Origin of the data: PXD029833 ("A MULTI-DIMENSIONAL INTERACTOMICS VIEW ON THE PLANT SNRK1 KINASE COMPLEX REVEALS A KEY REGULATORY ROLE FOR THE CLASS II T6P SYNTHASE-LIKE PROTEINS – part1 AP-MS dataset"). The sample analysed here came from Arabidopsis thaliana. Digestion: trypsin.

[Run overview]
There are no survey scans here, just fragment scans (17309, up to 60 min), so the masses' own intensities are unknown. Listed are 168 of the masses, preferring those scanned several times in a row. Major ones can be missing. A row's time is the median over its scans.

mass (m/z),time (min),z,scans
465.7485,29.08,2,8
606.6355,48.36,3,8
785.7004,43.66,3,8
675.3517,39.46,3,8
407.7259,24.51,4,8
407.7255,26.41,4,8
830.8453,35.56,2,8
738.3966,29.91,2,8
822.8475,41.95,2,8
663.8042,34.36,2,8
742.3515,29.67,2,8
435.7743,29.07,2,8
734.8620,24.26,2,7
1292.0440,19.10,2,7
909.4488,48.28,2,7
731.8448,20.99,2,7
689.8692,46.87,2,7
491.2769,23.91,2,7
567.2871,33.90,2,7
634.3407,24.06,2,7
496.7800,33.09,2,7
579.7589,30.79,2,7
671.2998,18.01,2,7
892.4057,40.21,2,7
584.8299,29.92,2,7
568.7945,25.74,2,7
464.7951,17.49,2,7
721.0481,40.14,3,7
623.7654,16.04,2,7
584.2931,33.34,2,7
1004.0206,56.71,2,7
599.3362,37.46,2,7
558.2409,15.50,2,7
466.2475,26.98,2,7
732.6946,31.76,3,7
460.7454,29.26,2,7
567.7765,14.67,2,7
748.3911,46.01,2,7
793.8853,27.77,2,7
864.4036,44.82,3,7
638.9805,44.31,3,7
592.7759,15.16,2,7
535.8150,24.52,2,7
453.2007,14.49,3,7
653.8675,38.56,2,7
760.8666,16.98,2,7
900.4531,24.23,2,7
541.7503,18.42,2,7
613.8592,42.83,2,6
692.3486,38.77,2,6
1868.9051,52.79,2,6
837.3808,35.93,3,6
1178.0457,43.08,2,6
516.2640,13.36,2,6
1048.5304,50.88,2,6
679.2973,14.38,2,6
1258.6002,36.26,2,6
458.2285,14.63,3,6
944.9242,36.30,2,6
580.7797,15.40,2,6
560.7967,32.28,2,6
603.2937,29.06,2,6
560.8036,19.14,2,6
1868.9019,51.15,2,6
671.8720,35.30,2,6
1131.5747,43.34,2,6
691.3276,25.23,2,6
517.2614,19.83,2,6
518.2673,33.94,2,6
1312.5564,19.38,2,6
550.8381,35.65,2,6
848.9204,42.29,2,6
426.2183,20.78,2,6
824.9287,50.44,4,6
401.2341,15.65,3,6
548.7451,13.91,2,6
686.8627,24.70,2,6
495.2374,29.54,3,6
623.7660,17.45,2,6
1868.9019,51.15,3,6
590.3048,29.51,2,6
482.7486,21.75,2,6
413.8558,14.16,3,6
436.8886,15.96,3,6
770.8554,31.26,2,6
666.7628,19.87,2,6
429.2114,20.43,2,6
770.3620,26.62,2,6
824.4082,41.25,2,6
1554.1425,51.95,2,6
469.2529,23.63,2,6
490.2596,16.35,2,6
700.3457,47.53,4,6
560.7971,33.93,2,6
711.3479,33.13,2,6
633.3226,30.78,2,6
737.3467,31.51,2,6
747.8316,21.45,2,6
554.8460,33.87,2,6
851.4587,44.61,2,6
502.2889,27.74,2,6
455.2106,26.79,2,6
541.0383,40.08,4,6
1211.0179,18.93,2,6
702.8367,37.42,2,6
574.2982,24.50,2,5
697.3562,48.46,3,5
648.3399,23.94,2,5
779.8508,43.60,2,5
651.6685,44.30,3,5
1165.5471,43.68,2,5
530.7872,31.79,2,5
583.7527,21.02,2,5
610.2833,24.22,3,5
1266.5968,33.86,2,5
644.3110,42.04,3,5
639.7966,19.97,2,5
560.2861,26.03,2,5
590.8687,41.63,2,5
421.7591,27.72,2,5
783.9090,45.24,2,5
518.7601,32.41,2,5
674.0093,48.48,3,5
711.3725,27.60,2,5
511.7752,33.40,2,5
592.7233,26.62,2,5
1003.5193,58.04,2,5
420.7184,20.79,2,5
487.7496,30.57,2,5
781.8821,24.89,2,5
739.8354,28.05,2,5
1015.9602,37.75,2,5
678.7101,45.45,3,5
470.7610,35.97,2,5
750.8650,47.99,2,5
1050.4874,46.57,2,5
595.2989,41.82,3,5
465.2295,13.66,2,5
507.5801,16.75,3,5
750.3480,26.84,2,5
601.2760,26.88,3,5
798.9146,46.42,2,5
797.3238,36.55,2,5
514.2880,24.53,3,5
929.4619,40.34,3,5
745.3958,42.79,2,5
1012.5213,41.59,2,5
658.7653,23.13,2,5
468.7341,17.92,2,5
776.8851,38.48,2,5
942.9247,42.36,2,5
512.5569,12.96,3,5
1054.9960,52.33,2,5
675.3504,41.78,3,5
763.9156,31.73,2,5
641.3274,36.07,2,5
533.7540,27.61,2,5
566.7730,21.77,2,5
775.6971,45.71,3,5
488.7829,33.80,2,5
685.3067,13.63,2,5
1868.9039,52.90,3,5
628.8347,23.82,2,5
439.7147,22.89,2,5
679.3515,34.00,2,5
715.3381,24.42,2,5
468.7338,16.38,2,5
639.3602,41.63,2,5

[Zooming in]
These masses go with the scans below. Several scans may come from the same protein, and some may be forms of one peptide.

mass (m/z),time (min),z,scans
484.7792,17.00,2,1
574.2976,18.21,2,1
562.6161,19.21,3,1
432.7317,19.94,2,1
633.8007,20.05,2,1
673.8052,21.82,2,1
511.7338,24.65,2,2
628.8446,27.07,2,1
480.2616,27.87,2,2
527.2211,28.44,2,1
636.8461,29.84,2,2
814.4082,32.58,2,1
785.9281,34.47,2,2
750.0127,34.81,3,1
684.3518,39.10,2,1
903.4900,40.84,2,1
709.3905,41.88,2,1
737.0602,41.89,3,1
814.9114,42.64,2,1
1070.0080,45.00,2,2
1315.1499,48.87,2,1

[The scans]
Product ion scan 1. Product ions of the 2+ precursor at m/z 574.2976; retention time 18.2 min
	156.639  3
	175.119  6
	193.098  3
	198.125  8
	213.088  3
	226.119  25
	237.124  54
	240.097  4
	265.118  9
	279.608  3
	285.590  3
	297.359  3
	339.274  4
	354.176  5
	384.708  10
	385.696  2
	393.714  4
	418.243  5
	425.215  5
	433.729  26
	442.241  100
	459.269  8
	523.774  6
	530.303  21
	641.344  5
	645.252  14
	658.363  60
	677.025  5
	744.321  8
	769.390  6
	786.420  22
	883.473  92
Possible peptides:
- TYPQQAGNIR: 99%
Protein: Eukaryotic translation initiation factor 5A-3 (ELF5A-3, Q9C505)
Assigned peaks: 175.119 y1+ | 198.125 internal PQ-CO | 226.119 internal PQ | 237.124 a2+ | 265.118 b2+ | 354.176 internal PQQ | 393.714 y7++ | 425.215 internal PQQA | 433.729 y8-NH3++ | 442.241 y8++ | 459.269 y4+ | 523.774 y9++ | 530.303 y5+ | 658.363 y6+ | 769.390 y7-NH3+ | 786.420 y7+ | 883.473 y8+

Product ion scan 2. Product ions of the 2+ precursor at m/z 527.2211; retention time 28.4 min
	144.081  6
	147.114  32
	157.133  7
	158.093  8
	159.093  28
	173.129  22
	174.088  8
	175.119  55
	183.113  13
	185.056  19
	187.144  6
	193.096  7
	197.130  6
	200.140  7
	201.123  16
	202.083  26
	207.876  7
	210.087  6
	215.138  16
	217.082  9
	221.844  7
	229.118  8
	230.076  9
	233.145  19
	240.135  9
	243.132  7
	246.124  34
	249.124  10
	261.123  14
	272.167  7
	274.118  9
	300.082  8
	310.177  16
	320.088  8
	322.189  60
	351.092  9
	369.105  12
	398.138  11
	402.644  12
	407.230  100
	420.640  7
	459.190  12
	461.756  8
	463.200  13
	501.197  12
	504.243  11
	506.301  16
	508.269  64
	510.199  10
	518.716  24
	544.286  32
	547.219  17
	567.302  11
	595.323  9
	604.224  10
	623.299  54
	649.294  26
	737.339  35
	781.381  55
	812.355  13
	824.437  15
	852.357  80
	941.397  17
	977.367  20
Possible peptides:
- SNDNDWFR: 99%
Protein: Ubiquitin-fold modifier-conjugating enzyme 1 (At1g27530, Q9SXC8)
Assigned peaks: 158.093 y1-NH3+ | 159.093 imm(W) | 174.088 a2+ | 175.119 y1+ | 185.056 b2-NH3+ | 202.083 b2+ | 300.082 b3-NH3+ | 322.189 y2+ | 508.269 y3+ | 518.716 prec-NH3++ | 623.299 y4+ | 737.339 y5+ | 852.357 y6+

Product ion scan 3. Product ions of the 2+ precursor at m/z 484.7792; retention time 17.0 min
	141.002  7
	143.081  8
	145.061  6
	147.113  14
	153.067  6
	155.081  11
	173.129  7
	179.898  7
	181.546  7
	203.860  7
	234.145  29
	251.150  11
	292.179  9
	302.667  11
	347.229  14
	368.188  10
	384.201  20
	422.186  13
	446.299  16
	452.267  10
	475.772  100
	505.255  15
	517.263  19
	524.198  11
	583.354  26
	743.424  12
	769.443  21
Possible peptides:
- QASVHVLSK: 99%
Protein: Kinesin-like protein KIN-14A (KIN14A, Q9LX99) (or a close relative)
Assigned peaks: 147.113 y1+ | 234.145 y2+ | 292.179 y5++ | 302.667 b6-H2O++ | 347.229 y3+ | 368.188 b4-H2O+ | 446.299 y4+ | 475.772 prec-H2O++ | 505.255 b5-H2O+ | 583.354 y5+ | 769.443 y7+

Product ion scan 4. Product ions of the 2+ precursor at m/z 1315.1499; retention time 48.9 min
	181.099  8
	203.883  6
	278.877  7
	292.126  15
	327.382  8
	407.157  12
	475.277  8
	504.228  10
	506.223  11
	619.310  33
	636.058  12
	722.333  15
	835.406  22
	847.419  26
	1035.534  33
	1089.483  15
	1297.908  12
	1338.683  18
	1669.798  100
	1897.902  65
Possible peptides:
- VDYQLIDISEDGFVSLLTDNGSTK: 90%
Protein: Eukaryotic translation initiation factor 5A-3 (ELF5A-3, Q9C505)
Assigned peaks: 407.157 internal DYQ | 506.223 b4+ | 619.310 b5+ | 722.333 y7+ | 835.406 y8+ | 847.419 b7+ | 1035.534 y10+ | 1338.683 y13+ | 1669.798 y16+ | 1897.902 y18+

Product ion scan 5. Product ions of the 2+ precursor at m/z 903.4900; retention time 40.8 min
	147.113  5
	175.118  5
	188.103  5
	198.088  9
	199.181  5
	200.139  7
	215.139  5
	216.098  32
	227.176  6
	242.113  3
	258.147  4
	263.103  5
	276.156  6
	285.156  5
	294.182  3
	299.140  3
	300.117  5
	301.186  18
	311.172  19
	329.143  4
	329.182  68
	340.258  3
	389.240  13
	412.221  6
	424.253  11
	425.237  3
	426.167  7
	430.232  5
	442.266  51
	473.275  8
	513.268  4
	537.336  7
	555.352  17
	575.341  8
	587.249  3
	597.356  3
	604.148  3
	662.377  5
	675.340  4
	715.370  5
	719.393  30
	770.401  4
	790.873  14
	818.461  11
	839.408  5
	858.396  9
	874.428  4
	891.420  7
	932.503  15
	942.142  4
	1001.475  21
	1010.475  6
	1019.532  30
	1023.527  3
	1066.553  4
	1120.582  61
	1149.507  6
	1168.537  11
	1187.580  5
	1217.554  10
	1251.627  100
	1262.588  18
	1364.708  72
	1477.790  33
Possible peptides:
- NTLLIMTSNVGSSVIEK: 99%
Protein: Chaperone protein ClpC2, chloroplastic (CLPC2, Q9SXJ7) (or a close relative)
Assigned peaks: 147.113 y1+ | 188.103 a2+ | 198.088 b2-H2O+ | 199.181 internal LL-CO | 215.139 internal TL | 216.098 b2+ | 227.176 internal LL | 258.147 y2-H2O+ | 276.156 y2+ | 301.186 a3+ | 311.172 b3-H2O+ | 329.182 b3+ | 340.258 internal LLI | 389.240 y3+ | 424.253 b4-H2O+ | 425.237 b4-NH3+ | 442.266 b4+ | 537.336 b5-H2O+ | 555.352 b5+ | 575.341 y5+ | 662.377 y6+ | 719.393 y7+ | 818.461 y8+ | 932.503 y9+ | 1019.532 y10+ | 1120.582 y11+ | 1251.627 y12+ | 1364.708 y13+ | 1477.790 y14+

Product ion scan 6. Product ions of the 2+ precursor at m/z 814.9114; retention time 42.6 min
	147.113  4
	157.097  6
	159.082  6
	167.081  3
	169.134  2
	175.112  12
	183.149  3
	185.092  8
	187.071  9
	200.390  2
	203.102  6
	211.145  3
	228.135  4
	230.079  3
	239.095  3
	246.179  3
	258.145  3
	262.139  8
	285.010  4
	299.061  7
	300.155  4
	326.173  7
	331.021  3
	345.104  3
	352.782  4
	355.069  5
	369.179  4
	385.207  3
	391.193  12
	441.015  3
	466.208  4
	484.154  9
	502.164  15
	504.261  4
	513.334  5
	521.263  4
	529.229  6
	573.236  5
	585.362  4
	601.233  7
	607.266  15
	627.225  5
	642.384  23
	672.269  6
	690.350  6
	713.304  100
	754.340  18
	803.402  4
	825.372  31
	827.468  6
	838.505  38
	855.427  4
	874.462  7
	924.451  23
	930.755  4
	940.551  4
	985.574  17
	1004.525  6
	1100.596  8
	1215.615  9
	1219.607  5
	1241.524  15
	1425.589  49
Possible peptides:
- DALNDDFPVGPLIN(+0.98)K: 99%
Protein: RNA cytidine acetyltransferase 1 (At1g10490, Q9XIK4)
Assigned peaks: 147.113 y1+ | 187.071 b2+ | 262.139 y2+ | 300.155 b3+ | 345.104 internal NDD | 529.229 b5+ | 585.362 y5+ | 627.225 b6-NH3+ | 642.384 y6+ | 838.505 y8+ | 985.574 y9+ | 1100.596 y10+ | 1215.615 y11+

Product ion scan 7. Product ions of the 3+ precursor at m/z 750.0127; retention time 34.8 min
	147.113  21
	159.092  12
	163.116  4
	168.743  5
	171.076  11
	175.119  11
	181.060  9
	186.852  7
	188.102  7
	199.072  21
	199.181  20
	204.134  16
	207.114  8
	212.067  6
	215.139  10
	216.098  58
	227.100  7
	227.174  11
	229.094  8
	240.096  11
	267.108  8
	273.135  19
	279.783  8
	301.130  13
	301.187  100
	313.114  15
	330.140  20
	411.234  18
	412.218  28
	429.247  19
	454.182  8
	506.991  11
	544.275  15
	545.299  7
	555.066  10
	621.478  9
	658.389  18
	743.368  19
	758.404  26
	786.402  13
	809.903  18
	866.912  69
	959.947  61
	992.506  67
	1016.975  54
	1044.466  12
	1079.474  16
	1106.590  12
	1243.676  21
Possible peptides:
- TNNWDNSSSHISFTIDQPGK: 99%
Protein: Transcription factor bHLH129 (BHLH129, Q9ZW81)
Assigned peaks: 147.113 y1+ | 159.092 imm(W) | 188.102 a2+ | 199.072 b2-NH3+ | 204.134 y2+ | 215.139 internal TI | 216.098 b2+ | 229.094 internal NN | 273.135 internal NW-CO | 301.130 internal NW | 301.187 y3+ | 313.114 b3-NH3+ | 330.140 b3+ | 411.234 y4-H2O+ | 412.218 y4-NH3+ | 429.247 y4+ | 544.275 y5+ | 743.368 y14-H2O++ | 758.404 y7+ | 866.912 y16++ | 959.947 y17++ | 992.506 y9+ | 1016.975 y18++

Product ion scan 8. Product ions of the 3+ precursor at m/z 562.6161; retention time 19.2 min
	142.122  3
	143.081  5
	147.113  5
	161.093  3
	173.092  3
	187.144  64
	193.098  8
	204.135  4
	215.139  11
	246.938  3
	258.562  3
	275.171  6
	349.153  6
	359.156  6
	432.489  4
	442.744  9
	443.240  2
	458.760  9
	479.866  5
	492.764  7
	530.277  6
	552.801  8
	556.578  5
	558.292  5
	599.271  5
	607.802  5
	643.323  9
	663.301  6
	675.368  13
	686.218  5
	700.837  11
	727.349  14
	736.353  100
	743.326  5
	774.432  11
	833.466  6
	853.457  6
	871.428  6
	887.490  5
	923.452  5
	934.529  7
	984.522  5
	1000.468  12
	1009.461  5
Possible peptides:
- TIADATIEKDESHAGK: 99%
Protein: Protein XAP5 CIRCADIAN TIMEKEEPER (XCT, Q8H110)
Assigned peaks: 147.113 y1+ | 173.092 internal AT | 187.144 a2+ | 204.135 y2+ | 215.139 b2+ | 275.171 y3+ | 359.156 internal ADAT | 607.802 y11++ | 643.323 y12++ | 700.837 y13++ | 727.349 y14-H2O++ | 736.353 y14++ | 743.326 y7+ | 871.428 y8+ | 1000.468 y9+

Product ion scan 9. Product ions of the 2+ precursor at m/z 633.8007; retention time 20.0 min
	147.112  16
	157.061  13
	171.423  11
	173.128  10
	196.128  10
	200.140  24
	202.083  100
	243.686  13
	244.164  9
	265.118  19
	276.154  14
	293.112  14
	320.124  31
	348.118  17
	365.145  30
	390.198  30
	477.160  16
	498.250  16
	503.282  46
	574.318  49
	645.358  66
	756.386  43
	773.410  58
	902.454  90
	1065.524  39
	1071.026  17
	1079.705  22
Possible peptides:
- SNYEQAALNEK: 99%
Protein: ADP-ribosylation factor GTPase-activating protein AGD3 (AGD3, Q5W7F2)
Assigned peaks: 147.112 y1+ | 202.083 b2+ | 265.118 internal YE-CO | 276.154 y2+ | 293.112 internal YE | 348.118 b3-NH3+ | 365.145 b3+ | 390.198 y3+ | 477.160 b4-NH3+ | 503.282 y4+ | 574.318 y5+ | 645.358 y6+ | 756.386 y7-NH3+ | 773.410 y7+ | 902.454 y8+ | 1065.524 y9+

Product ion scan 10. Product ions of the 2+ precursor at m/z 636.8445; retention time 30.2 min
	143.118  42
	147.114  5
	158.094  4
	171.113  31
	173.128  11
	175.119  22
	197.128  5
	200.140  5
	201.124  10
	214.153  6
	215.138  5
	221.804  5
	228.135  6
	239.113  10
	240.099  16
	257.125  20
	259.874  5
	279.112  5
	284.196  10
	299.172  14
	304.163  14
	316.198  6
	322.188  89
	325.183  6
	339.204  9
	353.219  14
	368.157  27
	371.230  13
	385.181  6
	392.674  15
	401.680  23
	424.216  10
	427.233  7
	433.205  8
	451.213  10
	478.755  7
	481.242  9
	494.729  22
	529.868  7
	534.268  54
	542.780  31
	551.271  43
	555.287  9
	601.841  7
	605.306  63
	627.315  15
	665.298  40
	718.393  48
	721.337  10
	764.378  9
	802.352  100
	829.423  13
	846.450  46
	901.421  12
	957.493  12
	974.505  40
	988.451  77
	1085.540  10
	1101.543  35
Possible peptides:
- AVQQQLAPDFR: 90%
Protein: Protein XAP5 CIRCADIAN TIMEKEEPER (XCT, Q8H110)
Assigned peaks: 143.118 a2+ | 158.094 y1-NH3+ | 171.113 b2+ | 175.119 y1+ | 200.140 internal VQ-CO | 228.135 internal VQ | 257.125 internal QQ | 299.172 b3+ | 322.188 y2+ | 385.181 internal QQQ | 427.233 b4+ | 478.755 y8-H2O++ | 534.268 y4+ | 542.780 y9-H2O++ | 555.287 b5+ | 605.306 y5+ | 718.393 y6+ | 829.423 y7-NH3+ | 846.450 y7+ | 974.505 y8+ | 1085.540 y9-NH3+
Probable second peptide in the scan: GLLSVHTMEER [z=2] - 284.196 b3+ | 304.163 y2+ | 371.230 b4+ | 433.205 y3+ | 665.298 y5+ | 802.352 y6+ | 901.421 y7+ | 988.451 y8+ | 1101.543 y9+

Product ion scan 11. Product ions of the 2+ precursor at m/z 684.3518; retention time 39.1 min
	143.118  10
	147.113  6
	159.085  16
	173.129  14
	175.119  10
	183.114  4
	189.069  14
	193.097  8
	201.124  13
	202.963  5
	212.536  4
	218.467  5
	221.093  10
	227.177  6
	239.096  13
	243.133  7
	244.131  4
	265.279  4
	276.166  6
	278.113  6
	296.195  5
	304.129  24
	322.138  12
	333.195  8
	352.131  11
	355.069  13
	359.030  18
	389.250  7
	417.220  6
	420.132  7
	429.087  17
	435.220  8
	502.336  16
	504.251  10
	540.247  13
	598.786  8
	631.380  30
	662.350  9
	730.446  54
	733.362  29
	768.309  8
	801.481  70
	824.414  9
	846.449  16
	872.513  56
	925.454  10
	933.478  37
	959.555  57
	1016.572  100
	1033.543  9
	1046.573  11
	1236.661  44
Possible peptides:
- MGYGSAAVELLTR: 99%
Protein: RNA cytidine acetyltransferase 1 (At1g10490, Q9XIK4) (or a close relative)
Assigned peaks: 175.119 y1+ | 189.069 b2+ | 193.097 internal GY-CO | 221.093 internal GY | 227.177 internal LL | 243.133 internal EL | 276.166 y2+ | 278.113 internal GYG | 352.131 b3+ | 389.250 y3+ | 502.336 y4+ | 631.380 y5+ | 730.446 y6+ | 801.481 y7+ | 872.513 y8+ | 959.555 y9+ | 1016.572 y10+ | 1236.661 y12+

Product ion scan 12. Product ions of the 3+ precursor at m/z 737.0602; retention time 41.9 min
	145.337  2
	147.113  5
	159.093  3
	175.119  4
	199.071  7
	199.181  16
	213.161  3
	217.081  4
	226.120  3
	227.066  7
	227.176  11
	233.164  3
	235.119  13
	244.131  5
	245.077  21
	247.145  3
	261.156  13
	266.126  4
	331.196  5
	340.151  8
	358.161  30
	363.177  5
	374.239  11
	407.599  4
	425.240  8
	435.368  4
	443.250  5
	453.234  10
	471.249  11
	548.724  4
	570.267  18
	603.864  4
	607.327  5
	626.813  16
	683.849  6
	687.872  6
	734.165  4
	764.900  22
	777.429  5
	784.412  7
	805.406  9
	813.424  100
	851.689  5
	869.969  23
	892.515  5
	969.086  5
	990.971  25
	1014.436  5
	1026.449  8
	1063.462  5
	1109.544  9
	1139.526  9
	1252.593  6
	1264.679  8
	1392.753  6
Possible peptides:
- EDLIIPHQHSFYELIINK: 99%
Protein: Protein XAP5 CIRCADIAN TIMEKEEPER (XCT, Q8H110)
Assigned peaks: 147.113 y1+ | 199.181 internal LI-CO | 217.081 a2+ | 227.066 b2-H2O+ | 227.176 internal LI | 235.119 internal PH | 244.131 y2-NH3+ | 245.077 b2+ | 261.156 y2+ | 266.126 internal HQ | 340.151 b3-H2O+ | 358.161 b3+ | 363.177 internal PHQ | 374.239 y3+ | 443.250 a4+ | 453.234 b4-H2O+ | 471.249 b4+ | 764.900 y12++ | 813.424 y13++ | 869.969 y14++ | 892.515 y7+

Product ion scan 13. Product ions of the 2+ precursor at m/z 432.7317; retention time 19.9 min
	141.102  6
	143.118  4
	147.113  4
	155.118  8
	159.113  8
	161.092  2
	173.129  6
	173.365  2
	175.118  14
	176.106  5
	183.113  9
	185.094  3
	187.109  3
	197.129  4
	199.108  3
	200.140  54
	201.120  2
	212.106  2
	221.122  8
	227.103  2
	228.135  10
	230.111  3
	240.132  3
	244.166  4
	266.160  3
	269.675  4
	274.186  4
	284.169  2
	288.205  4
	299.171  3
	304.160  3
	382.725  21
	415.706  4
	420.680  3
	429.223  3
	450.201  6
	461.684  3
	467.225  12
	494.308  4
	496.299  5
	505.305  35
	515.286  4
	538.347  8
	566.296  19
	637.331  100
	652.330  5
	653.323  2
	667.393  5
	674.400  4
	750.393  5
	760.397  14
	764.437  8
Possible peptides:
- NIAVYER: 99%
Protein: Small ribosomal subunit protein mS79 (rPPR3b) (At3g13160, Q9LK57)
Assigned peaks: 175.118 y1+ | 200.140 a2+ | 228.135 b2+ | 299.171 b3+ | 304.160 y2+ | 450.201 y3-NH3+ | 467.225 y3+ | 566.296 y4+ | 637.331 y5+

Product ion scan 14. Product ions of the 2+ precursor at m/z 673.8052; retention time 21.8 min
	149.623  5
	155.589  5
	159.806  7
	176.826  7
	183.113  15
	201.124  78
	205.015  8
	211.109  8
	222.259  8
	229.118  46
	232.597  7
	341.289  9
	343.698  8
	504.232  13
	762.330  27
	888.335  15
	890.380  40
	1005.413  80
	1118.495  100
Possible peptides:
- EVLDQEREDDV: 90%
Protein: Pentatricopeptide repeat-containing protein At2g18520, mitochondrial (At2g18520, Q9ZU67)
Assigned peaks: 201.124 a2+ | 211.109 b2-H2O+ | 229.118 b2+ | 762.330 y6+ | 890.380 y7+ | 1005.413 y8+ | 1118.495 y9+

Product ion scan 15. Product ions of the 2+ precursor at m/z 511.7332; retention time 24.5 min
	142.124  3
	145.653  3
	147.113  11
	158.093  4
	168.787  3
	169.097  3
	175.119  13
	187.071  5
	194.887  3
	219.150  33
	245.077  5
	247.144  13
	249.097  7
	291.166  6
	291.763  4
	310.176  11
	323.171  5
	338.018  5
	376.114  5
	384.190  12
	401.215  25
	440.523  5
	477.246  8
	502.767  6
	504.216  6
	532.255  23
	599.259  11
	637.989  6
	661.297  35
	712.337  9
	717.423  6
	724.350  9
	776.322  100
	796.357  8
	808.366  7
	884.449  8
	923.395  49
Possible peptides:
- VFDEMPER: 99%
Protein: Small ribosomal subunit protein mS79 (rPPR3b) (At3g13160, Q9LK57) (or a close relative)
Assigned peaks: 158.093 y1-NH3+ | 175.119 y1+ | 219.150 a2+ | 245.077 internal DE | 247.144 b2+ | 376.114 internal DEM | 384.190 y3-NH3+ | 401.215 y3+ | 532.255 y4+ | 661.297 y5+ | 776.322 y6+ | 923.395 y7+

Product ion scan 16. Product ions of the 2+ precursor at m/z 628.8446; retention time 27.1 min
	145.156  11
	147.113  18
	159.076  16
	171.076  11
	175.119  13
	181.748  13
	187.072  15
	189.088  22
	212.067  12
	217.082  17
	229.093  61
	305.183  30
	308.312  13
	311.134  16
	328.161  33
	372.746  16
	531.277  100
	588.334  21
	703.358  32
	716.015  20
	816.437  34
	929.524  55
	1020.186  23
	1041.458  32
Possible peptides:
- NNVLLDGRPMK: 99%
Protein: THO complex subunit 4C (ALY3, Q94EH8)
Assigned peaks: 147.113 y1+ | 212.067 b2-NH3+ | 229.093 b2+ | 311.134 b3-NH3+ | 328.161 b3+ | 588.334 y5+ | 703.358 y6+ | 816.437 y7+ | 929.524 y8+

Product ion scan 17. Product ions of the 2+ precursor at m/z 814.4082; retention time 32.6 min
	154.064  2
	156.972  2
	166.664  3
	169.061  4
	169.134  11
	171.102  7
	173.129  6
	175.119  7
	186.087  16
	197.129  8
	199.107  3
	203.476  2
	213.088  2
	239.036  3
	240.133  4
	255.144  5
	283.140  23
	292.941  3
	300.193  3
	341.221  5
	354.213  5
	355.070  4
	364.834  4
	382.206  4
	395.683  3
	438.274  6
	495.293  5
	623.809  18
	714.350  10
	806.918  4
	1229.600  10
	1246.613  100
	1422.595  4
Possible peptides:
- ANPVPSFYQEGPPPK: 90%
Protein: Protein WVD2-like 2 (WDL2, Q9ASW8)
Assigned peaks: 169.061 b2-NH3+ | 169.134 internal PV-CO | 186.087 b2+ | 197.129 internal PV | 255.144 a3+ | 283.140 b3+ | 341.221 y3+ | 354.213 a4+ | 382.206 b4+ | 438.274 y4+ | 495.293 y5+ | 623.809 y11++ | 1246.613 y11+

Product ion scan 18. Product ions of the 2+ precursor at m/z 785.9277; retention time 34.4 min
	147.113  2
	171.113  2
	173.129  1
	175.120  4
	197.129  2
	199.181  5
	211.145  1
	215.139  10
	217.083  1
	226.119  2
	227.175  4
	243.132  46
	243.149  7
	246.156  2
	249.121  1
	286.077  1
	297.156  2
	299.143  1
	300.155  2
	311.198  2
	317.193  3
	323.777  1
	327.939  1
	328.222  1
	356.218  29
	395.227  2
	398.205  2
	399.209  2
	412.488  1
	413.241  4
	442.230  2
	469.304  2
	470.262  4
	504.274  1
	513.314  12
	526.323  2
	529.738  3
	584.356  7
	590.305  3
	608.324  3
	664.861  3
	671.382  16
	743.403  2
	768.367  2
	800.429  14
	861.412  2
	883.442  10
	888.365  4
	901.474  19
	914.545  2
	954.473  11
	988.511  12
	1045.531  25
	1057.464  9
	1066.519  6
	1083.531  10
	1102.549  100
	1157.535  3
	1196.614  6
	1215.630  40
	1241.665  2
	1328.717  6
Possible peptides:
- LEILGGSTESAPVAAR: 99%
Protein: a variant or close relative of THO complex subunit 4C (ALY3, Q94EH8)
Assigned peaks: 171.113 internal LG | 175.120 y1+ | 197.129 internal PV | 199.181 internal IL-CO | 215.139 a2+ | 217.083 internal ES | 227.175 internal IL | 243.132 b2+ | 246.156 y2+ | 317.193 y3+ | 328.222 a3+ | 356.218 b3+ | 413.241 internal EILG | 442.230 y9-H2O++ | 469.304 b4+ | 513.314 y5+ | 526.323 b5+ | 584.356 y6+ | 608.324 y13++ | 664.861 y14++ | 671.382 y7+ | 800.429 y8+ | 901.474 y9+ | 988.511 y10+ | 1045.531 y11+ | 1102.549 y12+ | 1215.630 y13+ | 1328.717 y14+

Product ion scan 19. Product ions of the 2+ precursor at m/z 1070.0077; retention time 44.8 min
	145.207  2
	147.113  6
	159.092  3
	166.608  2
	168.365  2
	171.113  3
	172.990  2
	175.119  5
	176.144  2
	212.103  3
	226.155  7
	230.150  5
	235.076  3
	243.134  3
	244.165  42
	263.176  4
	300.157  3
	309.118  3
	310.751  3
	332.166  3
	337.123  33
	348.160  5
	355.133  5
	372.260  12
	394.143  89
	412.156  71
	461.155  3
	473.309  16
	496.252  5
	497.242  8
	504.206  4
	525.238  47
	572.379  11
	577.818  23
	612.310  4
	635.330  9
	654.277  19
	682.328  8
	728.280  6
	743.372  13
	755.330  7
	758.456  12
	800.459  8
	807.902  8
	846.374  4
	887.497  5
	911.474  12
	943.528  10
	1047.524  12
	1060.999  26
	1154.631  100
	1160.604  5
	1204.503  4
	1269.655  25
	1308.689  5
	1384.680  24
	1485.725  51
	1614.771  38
Possible peptides: unidentified

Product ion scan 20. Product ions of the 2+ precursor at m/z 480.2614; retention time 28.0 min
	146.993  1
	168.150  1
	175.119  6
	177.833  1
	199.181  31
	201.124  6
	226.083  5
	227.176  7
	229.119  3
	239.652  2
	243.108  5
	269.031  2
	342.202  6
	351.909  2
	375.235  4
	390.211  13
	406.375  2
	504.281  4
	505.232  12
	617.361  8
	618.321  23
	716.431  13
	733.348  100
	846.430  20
Possible peptides:
- LLDLESNR: 99%
Protein: hypothetical protein (AT9943_LOCUS4461, A0A7G2E4I5)
Assigned peaks: 175.119 y1+ | 199.181 a2+ | 201.124 internal LD-CO | 227.176 b2+ | 229.119 internal LD | 342.202 b3+ | 505.232 y4+ | 618.321 y5+ | 733.348 y6+ | 846.430 y7+
Probable second peptide in the scan: NQVLESLR [z=2] - 243.108 b2+ | 375.235 y3+ | 504.281 y4+ | 617.361 y5+ | 716.431 y6+

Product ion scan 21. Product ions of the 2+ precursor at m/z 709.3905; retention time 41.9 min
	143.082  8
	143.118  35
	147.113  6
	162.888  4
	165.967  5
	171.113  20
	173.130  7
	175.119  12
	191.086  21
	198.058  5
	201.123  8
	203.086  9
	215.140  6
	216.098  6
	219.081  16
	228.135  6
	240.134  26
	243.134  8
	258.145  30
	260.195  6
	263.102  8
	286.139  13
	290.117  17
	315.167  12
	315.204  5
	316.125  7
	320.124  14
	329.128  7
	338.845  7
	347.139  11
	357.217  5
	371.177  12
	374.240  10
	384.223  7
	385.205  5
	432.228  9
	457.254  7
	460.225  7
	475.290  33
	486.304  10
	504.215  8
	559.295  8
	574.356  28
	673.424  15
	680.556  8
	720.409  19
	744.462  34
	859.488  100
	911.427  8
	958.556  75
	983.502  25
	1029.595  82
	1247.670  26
Possible peptides:
- GISMAVDAVVTNLK: 99%
Protein: Chaperonin CPN60, mitochondrial (CPN60, P29197)
Assigned peaks: 143.118 a2+ | 147.113 y1+ | 171.113 b2+ | 173.130 internal IS-CO | 191.086 internal SM-CO | 201.123 internal IS | 203.086 internal MA | 216.098 internal TN | 219.081 internal SM | 228.135 internal NL | 240.134 b3-H2O+ | 258.145 b3+ | 260.195 y2+ | 286.139 internal AVD | 290.117 internal SMA | 315.167 internal VTN | 357.217 y3-NH3+ | 371.177 b4-H2O+ | 374.240 y3+ | 432.228 a5+ | 460.225 b5+ | 475.290 y4+ | 559.295 b6+ | 574.356 y5+ | 673.424 y6+ | 744.462 y7+ | 859.488 y8+ | 958.556 y9+ | 1029.595 y10+ | 1247.670 y12+

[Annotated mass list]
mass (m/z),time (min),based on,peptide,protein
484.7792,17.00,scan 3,QASVHVLSK,KIN14A (or a close relative)
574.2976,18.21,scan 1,TYPQQAGNIR,ELF5A-3
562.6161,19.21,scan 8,TIADATIEKDESHAGK,XCT
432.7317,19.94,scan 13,NIAVYER,At3g13160
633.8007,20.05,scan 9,SNYEQAALNEK,AGD3
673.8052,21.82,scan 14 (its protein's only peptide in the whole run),EVLDQEREDDV,At2g18520 (rests on one peptide)
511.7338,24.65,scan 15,VFDEMPER,At3g13160 (or a close relative)
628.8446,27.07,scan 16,NNVLLDGRPMK,ALY3
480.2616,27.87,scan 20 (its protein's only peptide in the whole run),LLDLESNR,hypothetical protein (A0A7G2E4I5) (rests on one peptide)
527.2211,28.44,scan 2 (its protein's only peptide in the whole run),SNDNDWFR,At1g27530 (rests on one peptide)
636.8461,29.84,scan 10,AVQQQLAPDFR,XCT
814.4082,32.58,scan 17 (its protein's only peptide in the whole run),ANPVPSFYQEGPPPK,WDL2 (rests on one peptide)
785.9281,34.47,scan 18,LEILGGSTESAPVAAR,a variant or close relative of ALY3
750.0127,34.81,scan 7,TNNWDNSSSHISFTIDQPGK,BHLH129
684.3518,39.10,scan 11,MGYGSAAVELLTR,At1g10490 (or a close relative)
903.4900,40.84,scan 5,NTLLIMTSNVGSSVIEK,CLPC2 (or a close relative)
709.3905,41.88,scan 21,GISMAVDAVVTNLK,CPN60
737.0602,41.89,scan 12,EDLIIPHQHSFYELIINK,XCT
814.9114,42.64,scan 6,DALNDDFPVGPLIN(+0.98)K,At1g10490
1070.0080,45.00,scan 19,not assigned,-
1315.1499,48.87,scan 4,VDYQLIDISEDGFVSLLTDNGSTK,ELF5A-3

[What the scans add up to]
- Scans 1 and 4: 2 peptides of Eukaryotic translation initiation factor 5A-3 (ELF5A-3, Q9C505). These scans cover residues 18-27 and 88-111 of its 158 residues.
- Scans 6 and 11: 2 peptides of RNA cytidine acetyltransferase 1 (At1g10490, Q9XIK4). These scans cover residues 239-253 and 628-640 of its 1028 residues. 1 of the peptides could also come from a close relative.
- Scans 8, 10 and 12: 3 peptides of Protein XAP5 CIRCADIAN TIMEKEEPER (XCT, Q8H110). These scans cover residues 225-235, 250-267 and 286-301 of its 337 residues.
- Scans 13 and 15: 2 peptides of Small ribosomal subunit protein mS79 (rPPR3b) (At3g13160, Q9LK57). These scans cover residues 70-76 and 128-135 of its 394 residues. 1 of the peptides could also come from a close relative.
- Scans 16 and 18: 2 peptides of THO complex subunit 4C (ALY3, Q94EH8) or of its close relatives.